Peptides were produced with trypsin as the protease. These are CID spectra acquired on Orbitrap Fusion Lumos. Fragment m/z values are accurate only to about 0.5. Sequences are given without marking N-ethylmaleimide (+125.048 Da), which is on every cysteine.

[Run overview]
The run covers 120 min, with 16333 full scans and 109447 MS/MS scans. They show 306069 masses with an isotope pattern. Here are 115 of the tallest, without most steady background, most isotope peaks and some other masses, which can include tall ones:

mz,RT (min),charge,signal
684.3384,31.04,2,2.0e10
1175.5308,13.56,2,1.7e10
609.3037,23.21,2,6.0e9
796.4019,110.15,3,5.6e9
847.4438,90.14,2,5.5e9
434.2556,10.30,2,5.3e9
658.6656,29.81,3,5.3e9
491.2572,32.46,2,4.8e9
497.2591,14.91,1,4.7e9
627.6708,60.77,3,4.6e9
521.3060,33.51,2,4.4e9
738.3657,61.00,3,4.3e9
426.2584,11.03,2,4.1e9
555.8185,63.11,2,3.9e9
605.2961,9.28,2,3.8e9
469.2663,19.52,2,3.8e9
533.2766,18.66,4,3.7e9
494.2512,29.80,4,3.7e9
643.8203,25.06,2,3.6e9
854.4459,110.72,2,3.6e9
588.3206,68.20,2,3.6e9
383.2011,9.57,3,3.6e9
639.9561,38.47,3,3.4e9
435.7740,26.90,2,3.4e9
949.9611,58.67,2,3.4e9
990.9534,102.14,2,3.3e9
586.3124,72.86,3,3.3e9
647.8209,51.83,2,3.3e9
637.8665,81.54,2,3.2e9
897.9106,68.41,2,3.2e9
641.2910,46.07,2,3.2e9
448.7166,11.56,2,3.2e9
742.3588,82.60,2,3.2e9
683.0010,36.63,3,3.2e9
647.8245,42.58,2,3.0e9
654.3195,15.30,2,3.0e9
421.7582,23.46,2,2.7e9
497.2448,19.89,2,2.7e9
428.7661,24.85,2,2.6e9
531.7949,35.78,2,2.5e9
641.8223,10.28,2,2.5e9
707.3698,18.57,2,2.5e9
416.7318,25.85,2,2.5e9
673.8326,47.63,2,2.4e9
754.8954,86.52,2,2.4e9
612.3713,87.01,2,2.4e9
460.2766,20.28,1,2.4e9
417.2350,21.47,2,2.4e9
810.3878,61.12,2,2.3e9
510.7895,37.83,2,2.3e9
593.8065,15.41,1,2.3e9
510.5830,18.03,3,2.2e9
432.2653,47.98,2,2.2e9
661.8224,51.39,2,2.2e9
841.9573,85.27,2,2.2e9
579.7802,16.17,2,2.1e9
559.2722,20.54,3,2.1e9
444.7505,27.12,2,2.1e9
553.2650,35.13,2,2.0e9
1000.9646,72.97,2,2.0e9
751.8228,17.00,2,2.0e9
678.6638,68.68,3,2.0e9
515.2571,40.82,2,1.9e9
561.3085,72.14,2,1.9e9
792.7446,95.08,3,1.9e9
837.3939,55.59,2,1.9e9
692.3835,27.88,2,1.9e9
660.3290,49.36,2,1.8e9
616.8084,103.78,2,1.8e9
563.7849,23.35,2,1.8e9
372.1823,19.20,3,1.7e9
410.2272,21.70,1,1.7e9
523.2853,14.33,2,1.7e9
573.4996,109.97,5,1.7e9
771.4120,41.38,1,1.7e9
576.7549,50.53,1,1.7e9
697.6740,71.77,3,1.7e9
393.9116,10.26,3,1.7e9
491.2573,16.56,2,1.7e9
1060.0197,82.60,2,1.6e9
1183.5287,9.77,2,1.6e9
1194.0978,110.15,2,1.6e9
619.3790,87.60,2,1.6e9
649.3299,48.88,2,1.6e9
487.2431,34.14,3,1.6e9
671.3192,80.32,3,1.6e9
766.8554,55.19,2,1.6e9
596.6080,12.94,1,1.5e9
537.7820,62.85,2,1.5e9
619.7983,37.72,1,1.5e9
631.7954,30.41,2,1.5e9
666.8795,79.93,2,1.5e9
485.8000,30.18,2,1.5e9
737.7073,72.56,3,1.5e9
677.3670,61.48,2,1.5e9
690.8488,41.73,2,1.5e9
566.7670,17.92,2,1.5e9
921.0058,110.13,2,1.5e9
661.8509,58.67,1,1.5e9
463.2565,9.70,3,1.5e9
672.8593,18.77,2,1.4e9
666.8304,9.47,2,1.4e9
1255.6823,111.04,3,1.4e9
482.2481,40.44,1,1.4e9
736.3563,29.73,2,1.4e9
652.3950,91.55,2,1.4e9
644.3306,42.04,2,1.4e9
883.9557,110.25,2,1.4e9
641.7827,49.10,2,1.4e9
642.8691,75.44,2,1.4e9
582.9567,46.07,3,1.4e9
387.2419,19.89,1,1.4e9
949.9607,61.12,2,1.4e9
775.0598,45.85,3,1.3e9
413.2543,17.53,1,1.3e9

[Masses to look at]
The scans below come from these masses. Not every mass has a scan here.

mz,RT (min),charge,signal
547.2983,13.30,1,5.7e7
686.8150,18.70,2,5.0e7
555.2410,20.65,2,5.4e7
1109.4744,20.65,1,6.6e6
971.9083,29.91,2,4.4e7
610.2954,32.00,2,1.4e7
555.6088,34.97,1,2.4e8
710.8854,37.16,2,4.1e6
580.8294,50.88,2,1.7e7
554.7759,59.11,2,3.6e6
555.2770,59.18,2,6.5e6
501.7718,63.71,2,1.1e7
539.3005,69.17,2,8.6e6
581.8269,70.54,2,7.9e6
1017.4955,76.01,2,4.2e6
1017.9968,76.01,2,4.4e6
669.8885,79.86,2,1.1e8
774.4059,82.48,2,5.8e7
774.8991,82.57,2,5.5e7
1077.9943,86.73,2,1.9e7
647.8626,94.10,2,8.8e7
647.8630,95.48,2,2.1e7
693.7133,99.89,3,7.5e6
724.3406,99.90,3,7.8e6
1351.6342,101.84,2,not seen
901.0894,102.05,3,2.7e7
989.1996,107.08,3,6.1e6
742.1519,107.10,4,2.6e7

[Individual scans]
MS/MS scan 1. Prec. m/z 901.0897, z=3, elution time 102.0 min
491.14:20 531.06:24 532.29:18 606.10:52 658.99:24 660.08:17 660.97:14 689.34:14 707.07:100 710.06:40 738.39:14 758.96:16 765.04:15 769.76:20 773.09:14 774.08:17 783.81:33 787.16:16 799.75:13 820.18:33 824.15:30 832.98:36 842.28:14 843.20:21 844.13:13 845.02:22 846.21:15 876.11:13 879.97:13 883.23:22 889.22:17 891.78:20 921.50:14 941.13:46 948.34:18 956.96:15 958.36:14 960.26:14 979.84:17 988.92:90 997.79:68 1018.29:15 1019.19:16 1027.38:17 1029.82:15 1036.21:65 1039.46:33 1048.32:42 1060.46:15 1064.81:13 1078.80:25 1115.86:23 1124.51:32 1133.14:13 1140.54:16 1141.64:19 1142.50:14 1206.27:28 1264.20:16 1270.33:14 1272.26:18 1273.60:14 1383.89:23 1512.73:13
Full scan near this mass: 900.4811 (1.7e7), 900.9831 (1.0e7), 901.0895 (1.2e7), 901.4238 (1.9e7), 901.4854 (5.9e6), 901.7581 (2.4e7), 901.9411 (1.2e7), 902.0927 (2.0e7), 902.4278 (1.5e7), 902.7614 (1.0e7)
Annotated peaks: 491.14 y(4); 606.10 y(5); 707.07 y(6); 710.06 b(14)^2; 783.81 b(15)^2; 820.18 y(7); 824.15 b(16)-18^2; 832.98 b(16)^2; 941.13 b(18)^2; 988.92 b(19)-18^2; 997.79 b(19)^2; 1018.29 y(9)-18; 1019.19 y(9)-17; 1036.21 y(9); 1039.46 b(20)-18^2; 1048.32 b(20)^2; 1060.46 y(20)^2; 1206.27 y(22)^2; 1264.20 b(24)^2
Plausible peptides:
- GMTYEGYGPHGVAVFVDTLTDNTTR (confidence 0.99)

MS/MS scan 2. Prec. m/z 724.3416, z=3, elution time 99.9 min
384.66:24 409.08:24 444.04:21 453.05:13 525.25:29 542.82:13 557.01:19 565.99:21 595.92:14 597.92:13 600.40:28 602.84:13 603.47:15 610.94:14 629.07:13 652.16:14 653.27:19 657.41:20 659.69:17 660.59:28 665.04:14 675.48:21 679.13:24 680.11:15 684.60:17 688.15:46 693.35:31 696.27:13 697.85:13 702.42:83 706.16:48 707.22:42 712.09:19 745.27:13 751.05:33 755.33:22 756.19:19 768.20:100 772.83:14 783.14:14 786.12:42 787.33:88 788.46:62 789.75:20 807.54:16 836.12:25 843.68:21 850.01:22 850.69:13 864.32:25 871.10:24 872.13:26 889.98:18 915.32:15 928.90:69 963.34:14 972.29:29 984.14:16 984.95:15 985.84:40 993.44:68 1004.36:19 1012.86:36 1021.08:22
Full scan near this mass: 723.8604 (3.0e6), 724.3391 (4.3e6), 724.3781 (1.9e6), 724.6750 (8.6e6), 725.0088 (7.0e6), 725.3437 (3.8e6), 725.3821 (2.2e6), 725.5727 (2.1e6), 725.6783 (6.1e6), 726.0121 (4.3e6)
Annotated peaks: 409.08 y(3); 542.82 b(9)^2; 693.35 b(12)-18^2; 702.42 b(12)^2; 751.05 b(13)^2; 768.20 y(6); 789.75 y(13)^2; 915.32 y(7); 928.90 y(15)^2; 972.29 y(8); 993.44 y(16)^2; 1012.86 b(17)^2
Plausible peptides:
- ANEDYHLQIDGFPVYFDK (confidence 0.99)

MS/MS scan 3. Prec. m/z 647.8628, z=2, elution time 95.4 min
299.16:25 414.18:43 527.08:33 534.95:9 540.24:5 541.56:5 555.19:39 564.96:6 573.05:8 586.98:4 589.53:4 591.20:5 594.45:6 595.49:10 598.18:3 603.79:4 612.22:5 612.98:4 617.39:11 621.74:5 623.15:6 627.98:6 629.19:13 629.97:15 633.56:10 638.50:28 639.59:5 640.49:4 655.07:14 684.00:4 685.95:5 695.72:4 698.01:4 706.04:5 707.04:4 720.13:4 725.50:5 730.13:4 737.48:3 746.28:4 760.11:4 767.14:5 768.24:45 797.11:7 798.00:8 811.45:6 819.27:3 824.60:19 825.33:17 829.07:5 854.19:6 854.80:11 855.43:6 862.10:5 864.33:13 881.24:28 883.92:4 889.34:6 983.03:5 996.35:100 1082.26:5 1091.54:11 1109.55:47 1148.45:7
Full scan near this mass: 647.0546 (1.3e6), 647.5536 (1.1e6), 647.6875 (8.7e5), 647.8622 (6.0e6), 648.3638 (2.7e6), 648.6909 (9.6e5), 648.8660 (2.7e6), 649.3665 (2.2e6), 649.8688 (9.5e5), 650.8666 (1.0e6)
Annotated peaks: 299.16 b(3) or y(3)-18; 414.18 y(4); 527.08 b(4) or y(5); 555.19 y(9)^2; 612.22 a(5); 623.15 b(5)-17; 638.50 parent-18^2; 655.07 y(6); 768.24 y(7) or b(6); 864.33 b(7)-17; 881.24 b(7); 996.35 y(8); 1091.54 b(9); 1109.55 y(9); 1148.45 b(10)
Plausible peptides:
- NAICLQLPIGK (confidence 0.99)

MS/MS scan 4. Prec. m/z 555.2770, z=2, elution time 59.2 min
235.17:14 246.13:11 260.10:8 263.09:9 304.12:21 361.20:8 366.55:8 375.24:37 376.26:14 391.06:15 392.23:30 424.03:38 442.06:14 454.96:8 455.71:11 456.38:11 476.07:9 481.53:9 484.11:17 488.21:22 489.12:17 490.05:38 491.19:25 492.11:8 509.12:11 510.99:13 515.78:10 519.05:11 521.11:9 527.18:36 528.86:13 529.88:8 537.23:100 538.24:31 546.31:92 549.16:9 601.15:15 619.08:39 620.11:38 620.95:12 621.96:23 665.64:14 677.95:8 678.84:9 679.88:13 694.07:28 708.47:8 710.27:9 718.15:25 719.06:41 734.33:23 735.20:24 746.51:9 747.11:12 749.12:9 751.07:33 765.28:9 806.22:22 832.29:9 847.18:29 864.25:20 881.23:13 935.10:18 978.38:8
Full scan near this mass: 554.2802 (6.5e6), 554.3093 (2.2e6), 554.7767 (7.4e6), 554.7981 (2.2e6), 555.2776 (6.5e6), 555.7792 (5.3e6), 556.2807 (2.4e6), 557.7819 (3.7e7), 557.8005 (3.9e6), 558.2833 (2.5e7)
Annotated peaks: 235.17 a(2); 263.09 b(2); 304.12 y(2); 375.24 y(3); 391.06 b(3); 424.03 y(7)^2; 488.21 y(4); 490.05 b(4); 619.08 y(5); 718.15 y(6); 734.33 b(6)
Plausible peptides:
- DFQVMLAER at M+1 (confidence 0.99)

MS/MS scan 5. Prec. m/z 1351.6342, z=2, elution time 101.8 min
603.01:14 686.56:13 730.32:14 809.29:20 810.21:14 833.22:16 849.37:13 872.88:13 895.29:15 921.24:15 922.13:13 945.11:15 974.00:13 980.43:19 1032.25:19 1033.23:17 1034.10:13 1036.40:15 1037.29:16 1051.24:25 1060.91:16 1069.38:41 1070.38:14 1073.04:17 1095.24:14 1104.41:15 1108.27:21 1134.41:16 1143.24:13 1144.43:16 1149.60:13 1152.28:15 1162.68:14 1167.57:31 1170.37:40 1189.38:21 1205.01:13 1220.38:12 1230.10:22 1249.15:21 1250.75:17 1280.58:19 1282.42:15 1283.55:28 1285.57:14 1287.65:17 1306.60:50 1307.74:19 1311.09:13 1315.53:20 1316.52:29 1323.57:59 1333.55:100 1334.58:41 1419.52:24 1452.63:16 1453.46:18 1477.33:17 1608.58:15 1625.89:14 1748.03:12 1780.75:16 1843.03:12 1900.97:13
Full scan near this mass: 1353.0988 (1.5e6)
Annotated peaks: 921.24 y(8); 1032.25 y(19)^2; 1036.40 y(9); 1282.42 y(11); 1419.52 b(14); 1452.63 y(13); 1453.46 y(13) isotope; 1608.58 y(15); 1780.75 b(17); 1843.03 y(17)
Plausible peptides:
- GMTYEGYGPHGVAVFVDTLTDNTTR at M+1 (confidence 0.45)

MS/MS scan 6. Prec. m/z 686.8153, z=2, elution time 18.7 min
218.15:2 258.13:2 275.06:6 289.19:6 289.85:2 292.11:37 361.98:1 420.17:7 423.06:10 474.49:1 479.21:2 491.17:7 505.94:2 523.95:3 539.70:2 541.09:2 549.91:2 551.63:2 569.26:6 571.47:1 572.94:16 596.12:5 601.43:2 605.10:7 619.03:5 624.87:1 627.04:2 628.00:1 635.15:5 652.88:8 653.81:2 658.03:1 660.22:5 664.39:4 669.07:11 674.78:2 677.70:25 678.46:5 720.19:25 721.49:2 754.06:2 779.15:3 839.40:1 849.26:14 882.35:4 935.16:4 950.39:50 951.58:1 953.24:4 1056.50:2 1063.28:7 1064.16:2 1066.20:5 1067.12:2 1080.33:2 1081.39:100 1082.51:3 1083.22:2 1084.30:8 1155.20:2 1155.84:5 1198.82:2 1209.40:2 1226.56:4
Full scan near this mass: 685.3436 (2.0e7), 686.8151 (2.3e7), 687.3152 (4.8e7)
Annotated peaks: 218.15 y(2); 275.06 b(2)-17; 289.19 y(3); 292.11 b(2); 420.17 y(4); 423.06 b(3); 491.17 y(5); 505.94 b(4)-18; 523.95 b(4); 619.03 y(6); 635.15 b(5)-18; 677.70 parent-18^2; 720.19 y(7); 754.06 b(6); 849.26 y(8); 882.35 b(7); 935.16 b(8)-18; 950.39 y(9); 951.58 y(9) isotope; 953.24 b(8); 1063.28 y(10)-18; 1064.16 y(10)-18 isotope; 1066.20 b(9)-18; 1067.12 b(9)-18 isotope; 1081.39 y(10); 1082.51 y(10) isotope; 1084.30 b(9); 1155.20 b(10); 1226.56 b(11)
Plausible peptides:
- YQMTETQAMAAK (confidence 0.99)

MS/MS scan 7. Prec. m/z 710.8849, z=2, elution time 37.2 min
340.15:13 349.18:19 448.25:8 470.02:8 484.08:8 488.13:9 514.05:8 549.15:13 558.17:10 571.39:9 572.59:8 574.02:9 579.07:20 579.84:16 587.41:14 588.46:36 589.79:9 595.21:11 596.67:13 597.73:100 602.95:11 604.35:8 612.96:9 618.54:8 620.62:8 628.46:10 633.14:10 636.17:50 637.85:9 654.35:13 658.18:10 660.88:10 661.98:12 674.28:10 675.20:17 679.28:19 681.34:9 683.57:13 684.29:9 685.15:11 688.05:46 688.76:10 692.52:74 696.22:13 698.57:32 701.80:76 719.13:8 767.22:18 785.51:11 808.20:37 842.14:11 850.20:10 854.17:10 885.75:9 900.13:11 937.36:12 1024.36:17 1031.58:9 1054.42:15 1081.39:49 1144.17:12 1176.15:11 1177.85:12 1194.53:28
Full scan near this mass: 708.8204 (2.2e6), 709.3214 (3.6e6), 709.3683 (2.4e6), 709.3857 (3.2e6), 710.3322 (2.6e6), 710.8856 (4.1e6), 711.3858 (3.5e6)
Annotated peaks: 340.15 b(3); 349.18 y(3); 448.25 y(4); 484.08 b(5); 549.15 y(5); 595.21 b(6)-18; 597.73 y(12)^2; 636.17 y(6); 654.35 y(13)^2; 696.22 b(7)-18; 701.80 parent-18^2; 767.22 b(8)-18; 808.20 y(8); 937.36 y(9); 1024.36 y(10); 1054.42 b(11)-18; 1081.39 y(11); 1194.53 y(12)
Plausible peptides:
- IILGSETASTVSSR (confidence 0.95)

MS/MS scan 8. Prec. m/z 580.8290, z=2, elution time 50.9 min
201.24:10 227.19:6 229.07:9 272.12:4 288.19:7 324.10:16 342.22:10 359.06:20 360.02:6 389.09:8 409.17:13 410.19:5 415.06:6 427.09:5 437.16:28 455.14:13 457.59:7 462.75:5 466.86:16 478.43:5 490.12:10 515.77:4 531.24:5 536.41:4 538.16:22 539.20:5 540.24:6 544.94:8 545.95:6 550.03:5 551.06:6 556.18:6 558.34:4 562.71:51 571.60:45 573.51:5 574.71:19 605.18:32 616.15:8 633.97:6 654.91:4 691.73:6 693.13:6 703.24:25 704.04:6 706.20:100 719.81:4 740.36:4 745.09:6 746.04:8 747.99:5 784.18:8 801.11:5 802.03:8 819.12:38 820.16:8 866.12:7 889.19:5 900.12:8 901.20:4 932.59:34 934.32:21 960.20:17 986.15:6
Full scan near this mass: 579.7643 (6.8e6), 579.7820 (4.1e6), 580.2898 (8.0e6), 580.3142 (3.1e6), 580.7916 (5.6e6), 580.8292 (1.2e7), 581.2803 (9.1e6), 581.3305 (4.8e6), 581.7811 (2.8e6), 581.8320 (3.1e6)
Annotated peaks: 229.07 b(2); 288.19 y(2); 324.10 b(3)-18; 342.22 b(3); 389.09 y(3); 427.09 a(4); 437.16 b(4)-18; 455.14 b(4); 466.86 y(8)^2; 490.12 y(4); 538.16 b(5)-18; 539.20 b(5)-18 isotope; 556.18 b(5); 571.60 parent-18^2; 605.18 y(5); 706.20 y(6); 819.12 y(7); 820.16 y(7) isotope; 932.59 y(8)
Plausible peptides:
- EVLLTDTTLR (confidence 0.99)

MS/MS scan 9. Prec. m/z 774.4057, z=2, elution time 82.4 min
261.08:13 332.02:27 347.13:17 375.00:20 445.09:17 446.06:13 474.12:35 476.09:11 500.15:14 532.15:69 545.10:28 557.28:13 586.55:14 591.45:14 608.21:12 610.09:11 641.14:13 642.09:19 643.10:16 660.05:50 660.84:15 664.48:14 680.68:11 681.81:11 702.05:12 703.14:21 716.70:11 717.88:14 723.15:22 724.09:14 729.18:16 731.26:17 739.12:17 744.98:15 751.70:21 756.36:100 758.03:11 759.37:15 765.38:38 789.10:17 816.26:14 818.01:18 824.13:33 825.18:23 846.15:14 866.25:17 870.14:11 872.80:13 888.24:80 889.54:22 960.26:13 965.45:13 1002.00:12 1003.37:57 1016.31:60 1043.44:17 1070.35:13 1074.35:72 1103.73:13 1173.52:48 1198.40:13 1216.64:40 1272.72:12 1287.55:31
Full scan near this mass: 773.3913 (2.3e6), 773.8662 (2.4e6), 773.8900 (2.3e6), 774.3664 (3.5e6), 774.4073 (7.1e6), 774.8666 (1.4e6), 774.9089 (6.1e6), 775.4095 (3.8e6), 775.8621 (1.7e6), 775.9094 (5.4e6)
Annotated peaks: 261.08 y(2); 332.02 y(3); 375.00 b(4); 445.09 y(4); 474.12 b(5); 532.15 y(5); 545.10 b(6); 642.09 b(7)-18 or y(6)-18; 660.05 y(6) or b(7); 759.37 y(7); 765.38 parent-18^2; 789.10 b(8); 888.24 y(8) or b(9); 1003.37 y(9); 1016.31 b(10); 1074.35 y(10); 1173.52 y(11); 1198.40 b(12)-18; 1216.64 b(12); 1287.55 b(13)
Plausible peptides:
- GFAVVADEVQSLANK (confidence 0.99)

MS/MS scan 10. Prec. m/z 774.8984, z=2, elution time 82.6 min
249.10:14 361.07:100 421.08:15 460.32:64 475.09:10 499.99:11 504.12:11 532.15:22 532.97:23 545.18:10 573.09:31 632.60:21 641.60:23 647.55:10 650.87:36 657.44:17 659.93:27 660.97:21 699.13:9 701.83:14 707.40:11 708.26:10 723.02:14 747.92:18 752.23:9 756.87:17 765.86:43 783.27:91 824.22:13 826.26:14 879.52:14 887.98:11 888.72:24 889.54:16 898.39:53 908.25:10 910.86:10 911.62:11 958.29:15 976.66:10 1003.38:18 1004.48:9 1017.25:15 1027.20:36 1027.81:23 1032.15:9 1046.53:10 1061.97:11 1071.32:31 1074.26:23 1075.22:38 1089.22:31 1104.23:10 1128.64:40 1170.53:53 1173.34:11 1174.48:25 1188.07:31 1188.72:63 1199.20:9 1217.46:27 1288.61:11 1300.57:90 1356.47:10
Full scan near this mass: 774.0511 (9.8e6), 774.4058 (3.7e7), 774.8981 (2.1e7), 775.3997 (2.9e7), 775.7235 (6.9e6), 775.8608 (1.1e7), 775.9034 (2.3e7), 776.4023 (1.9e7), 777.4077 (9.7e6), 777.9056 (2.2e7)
Annotated peaks: 532.15 y(5); 545.18 b(6); 765.86 parent-18^2; 1017.25 b(10); 1075.22 y(10); 1104.23 b(11); 1174.48 y(11); 1217.46 b(12); 1288.61 b(13)
Plausible peptides:
- GFAVVADEVQ[Deamidated]SLANK (confidence 0.85)

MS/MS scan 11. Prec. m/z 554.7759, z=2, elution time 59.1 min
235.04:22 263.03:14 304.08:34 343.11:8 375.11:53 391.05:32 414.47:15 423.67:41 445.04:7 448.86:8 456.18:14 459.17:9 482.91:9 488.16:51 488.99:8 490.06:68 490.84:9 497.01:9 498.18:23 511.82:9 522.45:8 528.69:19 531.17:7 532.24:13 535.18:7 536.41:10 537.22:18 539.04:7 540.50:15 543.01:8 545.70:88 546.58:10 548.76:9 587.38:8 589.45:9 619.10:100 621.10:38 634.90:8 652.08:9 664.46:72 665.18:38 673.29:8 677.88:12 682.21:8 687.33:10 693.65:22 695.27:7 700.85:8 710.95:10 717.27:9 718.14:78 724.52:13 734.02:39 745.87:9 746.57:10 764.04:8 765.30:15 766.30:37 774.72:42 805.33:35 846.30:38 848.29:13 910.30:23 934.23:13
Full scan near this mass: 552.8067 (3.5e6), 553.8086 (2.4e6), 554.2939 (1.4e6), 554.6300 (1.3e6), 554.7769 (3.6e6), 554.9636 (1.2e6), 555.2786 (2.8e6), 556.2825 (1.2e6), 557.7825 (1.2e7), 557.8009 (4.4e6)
Annotated peaks: 235.04 a(2); 263.03 b(2); 304.08 y(2); 375.11 y(3); 391.05 b(3); 423.67 y(7)^2; 488.16 y(4); 488.99 y(4) isotope; 490.06 b(4); 545.70 parent-18^2; 619.10 y(5); 621.10 b(5); 717.27 b(6)-17; 718.14 y(6); 734.02 b(6); 805.33 b(7); 846.30 y(7); 934.23 b(8)
Plausible peptides:
- DFQVMLAER (confidence 0.99)

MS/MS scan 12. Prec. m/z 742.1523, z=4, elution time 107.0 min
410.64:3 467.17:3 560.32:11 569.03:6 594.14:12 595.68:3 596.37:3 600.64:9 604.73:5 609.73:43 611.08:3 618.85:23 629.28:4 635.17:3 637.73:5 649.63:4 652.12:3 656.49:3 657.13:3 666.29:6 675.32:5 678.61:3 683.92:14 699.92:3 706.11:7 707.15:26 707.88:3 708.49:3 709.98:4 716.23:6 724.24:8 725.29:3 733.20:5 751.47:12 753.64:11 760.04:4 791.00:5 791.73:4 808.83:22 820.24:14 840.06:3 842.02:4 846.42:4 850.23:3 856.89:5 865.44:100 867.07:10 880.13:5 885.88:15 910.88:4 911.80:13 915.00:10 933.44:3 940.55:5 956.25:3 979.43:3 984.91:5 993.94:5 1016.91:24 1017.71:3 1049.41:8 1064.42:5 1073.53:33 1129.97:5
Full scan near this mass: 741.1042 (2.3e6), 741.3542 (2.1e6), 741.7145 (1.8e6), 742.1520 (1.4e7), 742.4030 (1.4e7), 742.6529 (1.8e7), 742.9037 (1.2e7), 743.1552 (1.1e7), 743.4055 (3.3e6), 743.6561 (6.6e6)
Annotated peaks: 594.14 y(5); 618.85 b(12)^2; 652.12 b(6); 675.32 b(13)^2; 707.15 y(6); 751.47 y(13)^2; 753.64 b(21)^3; 808.83 y(14)^2; 820.24 y(7); 846.42 b(16)^2; 850.23 b(8); 865.44 y(15)^2; 867.07 b(24)^3; 915.00 y(16)^2; 933.44 y(8); 979.43 b(9); 993.94 y(18)^2; 1016.91 b(19)^2; 1049.41 y(19)-18^2; 1073.53 b(20)^2; 1129.97 b(21)^2
Plausible peptides:
- TIHNGEVVEGTVIDVKPDEIILNIGYK (confidence 0.99)

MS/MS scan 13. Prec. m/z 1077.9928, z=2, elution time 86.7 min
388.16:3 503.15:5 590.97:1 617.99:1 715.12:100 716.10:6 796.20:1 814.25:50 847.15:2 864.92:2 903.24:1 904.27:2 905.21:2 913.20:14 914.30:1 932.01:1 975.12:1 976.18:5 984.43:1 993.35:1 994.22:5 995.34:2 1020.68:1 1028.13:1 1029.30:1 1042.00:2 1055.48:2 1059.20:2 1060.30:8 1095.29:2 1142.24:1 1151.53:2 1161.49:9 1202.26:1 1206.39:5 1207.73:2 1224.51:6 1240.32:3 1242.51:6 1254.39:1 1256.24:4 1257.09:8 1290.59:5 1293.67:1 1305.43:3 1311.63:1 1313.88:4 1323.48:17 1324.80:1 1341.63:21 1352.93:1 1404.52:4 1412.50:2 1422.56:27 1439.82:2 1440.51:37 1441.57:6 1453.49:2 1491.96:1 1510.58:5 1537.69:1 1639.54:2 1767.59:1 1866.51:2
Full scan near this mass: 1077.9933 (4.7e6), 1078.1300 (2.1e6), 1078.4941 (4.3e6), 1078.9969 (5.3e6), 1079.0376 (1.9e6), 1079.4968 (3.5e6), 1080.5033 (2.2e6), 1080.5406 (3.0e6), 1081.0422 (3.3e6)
Annotated peaks: 388.16 y(4); 503.15 y(5); 715.12 y(7); 814.25 y(8); 913.20 y(9); 914.30 y(9) isotope; 1060.30 y(10); 1095.29 b(10); 1224.51 b(11)-18; 1242.51 b(11); 1323.48 b(12)-18; 1341.63 b(12); 1422.56 b(13)-18 or y(13)-17; 1440.51 b(13); 1441.57 b(13) isotope
Plausible peptides:
- N[Deamidated]LATEEGYESFVVPDDVGGR (confidence 0.98)

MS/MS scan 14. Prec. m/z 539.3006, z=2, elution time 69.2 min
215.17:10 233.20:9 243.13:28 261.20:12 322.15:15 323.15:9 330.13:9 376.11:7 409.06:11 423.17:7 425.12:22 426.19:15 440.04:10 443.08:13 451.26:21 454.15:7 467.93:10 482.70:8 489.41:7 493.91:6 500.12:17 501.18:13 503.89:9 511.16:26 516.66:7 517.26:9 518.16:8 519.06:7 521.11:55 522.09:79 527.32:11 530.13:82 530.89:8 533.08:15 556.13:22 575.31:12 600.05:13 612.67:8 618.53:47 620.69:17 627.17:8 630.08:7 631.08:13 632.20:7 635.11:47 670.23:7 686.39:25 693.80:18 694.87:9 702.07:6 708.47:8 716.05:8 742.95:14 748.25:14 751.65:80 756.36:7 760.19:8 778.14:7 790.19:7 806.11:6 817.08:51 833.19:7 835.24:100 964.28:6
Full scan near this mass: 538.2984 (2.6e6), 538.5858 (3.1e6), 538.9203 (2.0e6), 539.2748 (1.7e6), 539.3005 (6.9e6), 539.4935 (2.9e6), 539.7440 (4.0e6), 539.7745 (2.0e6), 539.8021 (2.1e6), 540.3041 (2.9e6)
Annotated peaks: 215.17 a(2); 243.13 b(2); 322.15 y(2); 330.13 b(3); 425.12 b(4)-18; 443.08 b(4); 451.26 y(3); 482.70 y(8)^2; 522.09 y(4); 530.13 parent-18^2; 556.13 b(5); 627.17 b(6); 635.11 y(5); 748.25 y(6); 756.36 b(7); 835.24 y(7); 964.28 y(8)
Plausible peptides:
- LESLIAEFR (confidence 0.99)

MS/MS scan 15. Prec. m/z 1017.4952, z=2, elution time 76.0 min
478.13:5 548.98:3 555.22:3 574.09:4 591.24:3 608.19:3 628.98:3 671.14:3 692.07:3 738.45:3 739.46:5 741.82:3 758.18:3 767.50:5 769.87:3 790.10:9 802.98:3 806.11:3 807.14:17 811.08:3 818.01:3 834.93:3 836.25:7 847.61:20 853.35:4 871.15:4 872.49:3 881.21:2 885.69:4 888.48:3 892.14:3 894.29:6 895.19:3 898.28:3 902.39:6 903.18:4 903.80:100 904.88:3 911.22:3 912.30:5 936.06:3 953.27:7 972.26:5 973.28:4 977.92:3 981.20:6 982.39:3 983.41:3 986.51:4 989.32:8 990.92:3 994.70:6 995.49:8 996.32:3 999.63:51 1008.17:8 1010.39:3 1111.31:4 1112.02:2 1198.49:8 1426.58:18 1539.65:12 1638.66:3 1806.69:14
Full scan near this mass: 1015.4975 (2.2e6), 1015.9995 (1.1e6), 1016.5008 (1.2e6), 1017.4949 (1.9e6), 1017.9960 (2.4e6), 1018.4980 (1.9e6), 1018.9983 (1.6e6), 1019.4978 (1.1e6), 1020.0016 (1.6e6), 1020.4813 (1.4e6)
Annotated peaks: 478.13 b(5)-17; 574.09 y(5); 591.24 b(6)-17; 608.19 b(6); 790.10 y(7); 836.25 b(7); 903.80 y(16)^2; 953.27 y(8); 1008.17 parent-18^2; 1010.39 y(9); 1111.31 y(10); 1198.49 y(11); 1426.58 y(12); 1539.65 y(13); 1638.66 y(14); 1806.69 y(16)
Plausible peptides:
- QVPAVLCSTGYSEEQLGK (confidence 0.99)

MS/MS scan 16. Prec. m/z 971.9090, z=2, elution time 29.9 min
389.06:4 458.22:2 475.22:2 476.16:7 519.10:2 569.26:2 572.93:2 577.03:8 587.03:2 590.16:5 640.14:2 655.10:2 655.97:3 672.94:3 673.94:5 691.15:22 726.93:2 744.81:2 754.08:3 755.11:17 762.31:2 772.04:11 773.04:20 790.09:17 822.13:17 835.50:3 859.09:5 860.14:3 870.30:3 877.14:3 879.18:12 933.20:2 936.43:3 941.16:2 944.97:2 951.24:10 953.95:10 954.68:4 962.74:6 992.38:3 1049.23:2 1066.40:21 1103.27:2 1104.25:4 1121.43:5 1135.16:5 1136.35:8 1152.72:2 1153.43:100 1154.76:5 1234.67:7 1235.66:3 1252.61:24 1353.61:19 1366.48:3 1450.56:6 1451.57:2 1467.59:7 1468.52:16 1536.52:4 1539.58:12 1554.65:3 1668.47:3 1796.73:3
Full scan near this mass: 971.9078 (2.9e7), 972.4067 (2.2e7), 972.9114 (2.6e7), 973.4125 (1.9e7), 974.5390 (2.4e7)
Annotated peaks: 389.06 y(3); 475.22 b(5); 476.16 y(4); 572.93 b(6)-17; 590.16 b(6); 691.15 b(7) or y(6); 762.31 a(8); 772.04 b(8)-18; 773.04 b(8)-17; 790.09 b(8); 822.13 y(7); 877.14 b(9); 879.18 y(16)^2; 933.20 y(8)-18; 936.43 y(17)^2; 951.24 y(8); 962.74 parent-18^2; 992.38 b(10); 1049.23 y(9)-17; 1066.40 y(9); 1103.27 b(11)-18; 1104.25 b(11)-17; 1121.43 b(11); 1136.35 y(10)-17; 1153.43 y(10); 1252.61 y(11); 1353.61 y(12); 1366.48 b(13); 1467.59 b(14); 1468.52 y(13); 1536.52 b(15)-18; 1539.58 y(14); 1554.65 b(15); 1668.47 b(16); 1796.73 b(17)
Plausible peptides:
- ANSMADTVSDEMNTSNQK (confidence 0.99)

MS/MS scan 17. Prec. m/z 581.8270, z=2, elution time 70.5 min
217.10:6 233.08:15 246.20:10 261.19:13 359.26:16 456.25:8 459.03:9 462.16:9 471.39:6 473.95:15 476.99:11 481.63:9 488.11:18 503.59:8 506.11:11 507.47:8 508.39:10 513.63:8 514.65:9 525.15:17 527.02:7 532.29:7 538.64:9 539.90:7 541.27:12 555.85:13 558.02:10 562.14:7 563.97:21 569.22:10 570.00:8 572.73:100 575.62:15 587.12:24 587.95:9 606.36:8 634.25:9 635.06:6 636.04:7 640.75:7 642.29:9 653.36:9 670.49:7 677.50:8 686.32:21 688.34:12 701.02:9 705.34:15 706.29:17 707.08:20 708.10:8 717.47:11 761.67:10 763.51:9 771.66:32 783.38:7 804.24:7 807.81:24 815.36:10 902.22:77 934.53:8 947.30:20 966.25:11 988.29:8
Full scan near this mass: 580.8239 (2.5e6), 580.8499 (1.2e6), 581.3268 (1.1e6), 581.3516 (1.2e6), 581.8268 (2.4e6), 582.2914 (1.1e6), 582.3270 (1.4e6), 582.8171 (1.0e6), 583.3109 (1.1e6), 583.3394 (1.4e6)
Annotated peaks: 233.08 a(2); 246.20 y(2); 261.19 b(2); 359.26 y(3); 459.03 b(4)-18; 476.99 b(4); 488.11 y(4); 508.39 y(9)^2; 569.22 y(5)-18; 572.73 parent-18^2; 587.12 y(5); 587.95 y(5) isotope; 686.32 y(6); 804.24 b(7); 815.36 y(7); 902.22 y(8); 988.29 b(9)
Plausible peptides:
- FLSEVVEIAR (confidence 0.99)

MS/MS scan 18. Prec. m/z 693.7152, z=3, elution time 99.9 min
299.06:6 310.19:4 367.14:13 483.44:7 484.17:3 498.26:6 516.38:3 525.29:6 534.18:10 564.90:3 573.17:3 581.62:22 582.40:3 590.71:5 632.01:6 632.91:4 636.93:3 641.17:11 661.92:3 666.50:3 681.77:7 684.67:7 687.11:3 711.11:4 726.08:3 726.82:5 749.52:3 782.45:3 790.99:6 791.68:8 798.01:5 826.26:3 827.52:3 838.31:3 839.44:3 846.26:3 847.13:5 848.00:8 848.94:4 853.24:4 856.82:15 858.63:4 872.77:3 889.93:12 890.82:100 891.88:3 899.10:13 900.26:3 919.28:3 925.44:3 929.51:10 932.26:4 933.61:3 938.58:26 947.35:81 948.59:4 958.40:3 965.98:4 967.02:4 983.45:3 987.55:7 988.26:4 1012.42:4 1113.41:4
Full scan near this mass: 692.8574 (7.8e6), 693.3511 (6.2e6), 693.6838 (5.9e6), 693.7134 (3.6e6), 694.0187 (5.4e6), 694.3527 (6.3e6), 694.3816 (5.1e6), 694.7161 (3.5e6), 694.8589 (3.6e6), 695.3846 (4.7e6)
Annotated peaks: 367.14 y(3); 534.18 b(10)^2; 581.62 b(11)-18^2; 590.71 b(11)^2; 641.17 b(12)^2; 711.11 y(6); 791.68 b(15)^2; 853.24 b(8); 856.82 b(16)^2; 899.10 y(8); 900.26 y(8) isotope; 929.51 b(17)-18^2; 938.58 b(17)^2 or y(17)-18^2; 947.35 y(17)^2; 1012.42 y(9); 1113.41 y(10)
Plausible peptides:
- NARPTLSLLTITSNVMYGK (confidence 0.99)

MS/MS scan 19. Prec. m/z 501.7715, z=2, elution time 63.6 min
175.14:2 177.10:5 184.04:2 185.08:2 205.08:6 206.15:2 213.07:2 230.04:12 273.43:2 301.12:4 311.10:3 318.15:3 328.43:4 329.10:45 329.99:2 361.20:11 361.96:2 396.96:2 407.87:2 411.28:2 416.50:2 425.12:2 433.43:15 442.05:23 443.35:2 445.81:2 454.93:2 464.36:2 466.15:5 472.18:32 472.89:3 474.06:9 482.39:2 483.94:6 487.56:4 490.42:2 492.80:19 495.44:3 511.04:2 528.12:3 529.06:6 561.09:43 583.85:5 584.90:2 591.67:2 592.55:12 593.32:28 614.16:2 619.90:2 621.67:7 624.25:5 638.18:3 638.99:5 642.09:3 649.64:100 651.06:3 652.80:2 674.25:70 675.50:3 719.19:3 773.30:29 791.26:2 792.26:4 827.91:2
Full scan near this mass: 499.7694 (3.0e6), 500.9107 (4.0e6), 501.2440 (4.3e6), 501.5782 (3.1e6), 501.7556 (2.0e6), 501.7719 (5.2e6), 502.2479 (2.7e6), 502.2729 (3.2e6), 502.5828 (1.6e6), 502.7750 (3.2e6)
Annotated peaks: 175.14 y(1); 230.04 b(2); 301.12 a(3); 311.10 b(3)-18; 329.10 b(3); 361.20 y(2); 425.12 b(4)-17; 442.05 b(4); 474.06 y(3); 492.80 parent-18^2; 511.04 b(5)-18; 529.06 b(5); 561.09 y(4); 624.25 b(6)-18; 642.09 b(6); 674.25 y(5); 773.30 y(6)
Plausible peptides:
- NDVLSIWR (confidence 0.99)

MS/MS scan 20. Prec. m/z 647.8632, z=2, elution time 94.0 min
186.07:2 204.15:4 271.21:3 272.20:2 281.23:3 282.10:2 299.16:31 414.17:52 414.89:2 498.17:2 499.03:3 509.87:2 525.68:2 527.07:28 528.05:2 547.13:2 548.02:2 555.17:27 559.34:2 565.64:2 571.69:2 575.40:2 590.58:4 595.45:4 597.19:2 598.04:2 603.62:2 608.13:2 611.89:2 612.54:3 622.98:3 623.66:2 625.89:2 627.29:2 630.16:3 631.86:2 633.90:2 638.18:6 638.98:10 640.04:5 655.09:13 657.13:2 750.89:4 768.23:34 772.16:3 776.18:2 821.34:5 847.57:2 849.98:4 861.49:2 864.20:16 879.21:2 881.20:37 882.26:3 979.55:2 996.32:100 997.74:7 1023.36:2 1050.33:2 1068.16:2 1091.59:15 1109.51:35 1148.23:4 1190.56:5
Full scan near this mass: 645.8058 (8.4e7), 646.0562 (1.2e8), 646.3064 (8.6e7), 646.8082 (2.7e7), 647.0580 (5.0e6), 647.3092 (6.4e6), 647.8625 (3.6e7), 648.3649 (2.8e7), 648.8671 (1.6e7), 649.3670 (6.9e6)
Same precursor as scan 3. Shared peaks include scan 3's b(7), b(9), b(10), y(4), y(6), y(8), y(9) and y(9)^2.
Annotated peaks: 204.15 y(2); 299.16 b(3) or y(3)-18; 414.17 y(4); 499.03 a(4); 509.87 b(4)-17; 527.07 b(4) or y(5); 555.17 y(9)^2; 622.98 b(5)-17; 638.18 y(6)-17; 638.98 parent-18^2; 655.09 y(6); 768.23 y(7) or b(6); 864.20 b(7)-17; 881.20 b(7); 882.26 b(7) isotope; 996.32 y(8); 1091.59 b(9); 1109.51 y(9); 1148.23 b(10)
Plausible peptides:
- NAICLQLPIGK (confidence 0.99)

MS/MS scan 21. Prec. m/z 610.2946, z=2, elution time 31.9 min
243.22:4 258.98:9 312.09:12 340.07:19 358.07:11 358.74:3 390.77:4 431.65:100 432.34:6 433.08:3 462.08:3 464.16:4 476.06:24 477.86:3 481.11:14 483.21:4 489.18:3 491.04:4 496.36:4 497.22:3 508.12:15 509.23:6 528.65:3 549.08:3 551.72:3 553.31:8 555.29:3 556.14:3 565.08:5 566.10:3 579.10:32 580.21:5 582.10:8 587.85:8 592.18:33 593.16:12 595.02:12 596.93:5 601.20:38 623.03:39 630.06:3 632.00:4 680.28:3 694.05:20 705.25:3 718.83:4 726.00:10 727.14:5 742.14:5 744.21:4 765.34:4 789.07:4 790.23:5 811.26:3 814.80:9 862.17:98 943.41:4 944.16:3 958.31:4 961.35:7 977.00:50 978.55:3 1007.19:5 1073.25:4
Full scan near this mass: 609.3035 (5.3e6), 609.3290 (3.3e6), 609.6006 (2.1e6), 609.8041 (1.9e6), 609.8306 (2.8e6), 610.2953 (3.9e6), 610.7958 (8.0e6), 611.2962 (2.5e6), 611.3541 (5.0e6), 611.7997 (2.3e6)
Annotated peaks: 258.98 b(2); 312.09 y(5)^2; 340.07 b(3)-18; 358.07 b(3); 431.65 y(8)^2; 476.06 y(4); 481.11 y(9)^2; 508.12 b(5)-18; 509.23 b(5)-18 isotope; 579.10 b(6)-18; 580.21 b(6)-18 isotope; 601.20 parent-18^2; 623.03 y(5); 694.05 y(6); 726.00 b(7)-18; 727.14 b(7)-18 isotope; 744.21 b(7); 765.34 y(7); 862.17 y(8); 943.41 y(9)-18; 961.35 y(9)
Plausible peptides:
- EEVPAAFEEAK (confidence 0.95)

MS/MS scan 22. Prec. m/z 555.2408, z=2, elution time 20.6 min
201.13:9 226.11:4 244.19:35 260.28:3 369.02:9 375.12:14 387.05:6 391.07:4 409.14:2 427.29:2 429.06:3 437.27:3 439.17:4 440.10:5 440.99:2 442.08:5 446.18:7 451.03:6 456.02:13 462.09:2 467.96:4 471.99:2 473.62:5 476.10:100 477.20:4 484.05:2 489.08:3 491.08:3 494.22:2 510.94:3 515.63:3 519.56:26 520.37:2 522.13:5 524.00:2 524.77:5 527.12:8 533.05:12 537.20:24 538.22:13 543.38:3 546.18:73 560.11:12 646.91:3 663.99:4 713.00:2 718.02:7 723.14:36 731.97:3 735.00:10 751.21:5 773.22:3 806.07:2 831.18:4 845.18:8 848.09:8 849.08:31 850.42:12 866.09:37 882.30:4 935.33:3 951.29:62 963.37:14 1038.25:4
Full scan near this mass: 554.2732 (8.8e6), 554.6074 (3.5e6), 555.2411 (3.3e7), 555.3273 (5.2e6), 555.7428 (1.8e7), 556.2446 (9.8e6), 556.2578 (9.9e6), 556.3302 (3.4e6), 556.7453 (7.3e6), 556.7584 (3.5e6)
Annotated peaks: 226.11 y(2)-18; 244.19 y(2); 369.02 b(3)-18; 375.12 y(3); 387.05 b(3); 429.06 y(4)-17; 446.18 y(4); 476.10 y(7)^2; 519.56 y(8)^2; 522.13 a(4); 546.18 parent-18^2; 560.11 y(5); 663.99 b(5); 723.14 y(6); 735.00 b(6); 866.09 b(7); 951.29 y(7); 963.37 b(8); 1038.25 y(8)
Plausible peptides:
- ASCYNAMPK (confidence 0.99)

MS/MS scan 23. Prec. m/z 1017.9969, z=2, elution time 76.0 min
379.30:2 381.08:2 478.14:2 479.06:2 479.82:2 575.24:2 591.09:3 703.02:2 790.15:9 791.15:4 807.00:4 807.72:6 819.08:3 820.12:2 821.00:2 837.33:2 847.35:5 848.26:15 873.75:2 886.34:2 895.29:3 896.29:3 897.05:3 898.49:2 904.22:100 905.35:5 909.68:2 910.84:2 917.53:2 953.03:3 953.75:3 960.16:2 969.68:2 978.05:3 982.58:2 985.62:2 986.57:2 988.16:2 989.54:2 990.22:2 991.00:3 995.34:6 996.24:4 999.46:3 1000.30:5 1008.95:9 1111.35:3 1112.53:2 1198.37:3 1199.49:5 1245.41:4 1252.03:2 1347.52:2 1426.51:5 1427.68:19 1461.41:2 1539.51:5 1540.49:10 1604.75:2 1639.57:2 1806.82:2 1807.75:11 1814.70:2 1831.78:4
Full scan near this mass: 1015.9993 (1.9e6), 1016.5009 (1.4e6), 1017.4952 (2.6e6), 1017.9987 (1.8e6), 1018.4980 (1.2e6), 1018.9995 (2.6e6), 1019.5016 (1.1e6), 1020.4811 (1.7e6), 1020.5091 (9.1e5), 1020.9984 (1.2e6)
Annotated peaks: 478.14 b(5)-17; 790.15 y(7); 791.15 y(7) isotope; 819.08 b(7)-17; 895.29 a(8); 904.22 y(16)^2; 1111.35 y(10); 1112.53 y(10) isotope; 1198.37 y(11); 1426.51 y(12); 1539.51 y(13)
Plausible peptides:
- QVPAVLCSTGYSEEQLGK at M+1 (confidence 0.90)
- Q[Deamidated]VPAVLCSTGYSEEQLGK (confidence 0.05)

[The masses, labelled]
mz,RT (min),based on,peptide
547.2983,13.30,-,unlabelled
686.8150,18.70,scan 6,YQMTETQAMAAK
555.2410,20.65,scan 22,ASCYNAMPK
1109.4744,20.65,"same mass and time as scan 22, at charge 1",ASCYNAMPK
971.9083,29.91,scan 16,ANSMADTVSDEMNTSNQK
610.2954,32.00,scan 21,EEVPAAFEEAK
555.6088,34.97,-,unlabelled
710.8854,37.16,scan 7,IILGSETASTVSSR
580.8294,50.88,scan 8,EVLLTDTTLR
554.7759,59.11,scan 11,DFQVMLAER
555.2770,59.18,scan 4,DFQVMLAER at M+1
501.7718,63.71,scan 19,NDVLSIWR
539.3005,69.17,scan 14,LESLIAEFR
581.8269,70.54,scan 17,FLSEVVEIAR
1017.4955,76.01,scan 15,QVPAVLCSTGYSEEQLGK
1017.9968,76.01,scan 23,QVPAVLCSTGYSEEQLGK at M+1
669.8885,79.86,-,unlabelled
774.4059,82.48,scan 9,GFAVVADEVQSLANK
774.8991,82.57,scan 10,GFAVVADEVQ[Deamidated]SLANK
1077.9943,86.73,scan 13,N[Deamidated]LATEEGYESFVVPDDVGGR
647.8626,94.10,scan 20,NAICLQLPIGK
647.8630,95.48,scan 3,NAICLQLPIGK
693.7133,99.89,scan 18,NARPTLSLLTITSNVMYGK
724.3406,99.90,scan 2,ANEDYHLQIDGFPVYFDK
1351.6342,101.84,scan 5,GMTYEGYGPHGVAVFVDTLTDNTTR at M+1 (only a guess)
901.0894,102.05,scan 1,GMTYEGYGPHGVAVFVDTLTDNTTR
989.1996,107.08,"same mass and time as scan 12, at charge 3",TIHNGEVVEGTVIDVKPDEIILNIGYK
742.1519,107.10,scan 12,TIHNGEVVEGTVIDVKPDEIILNIGYK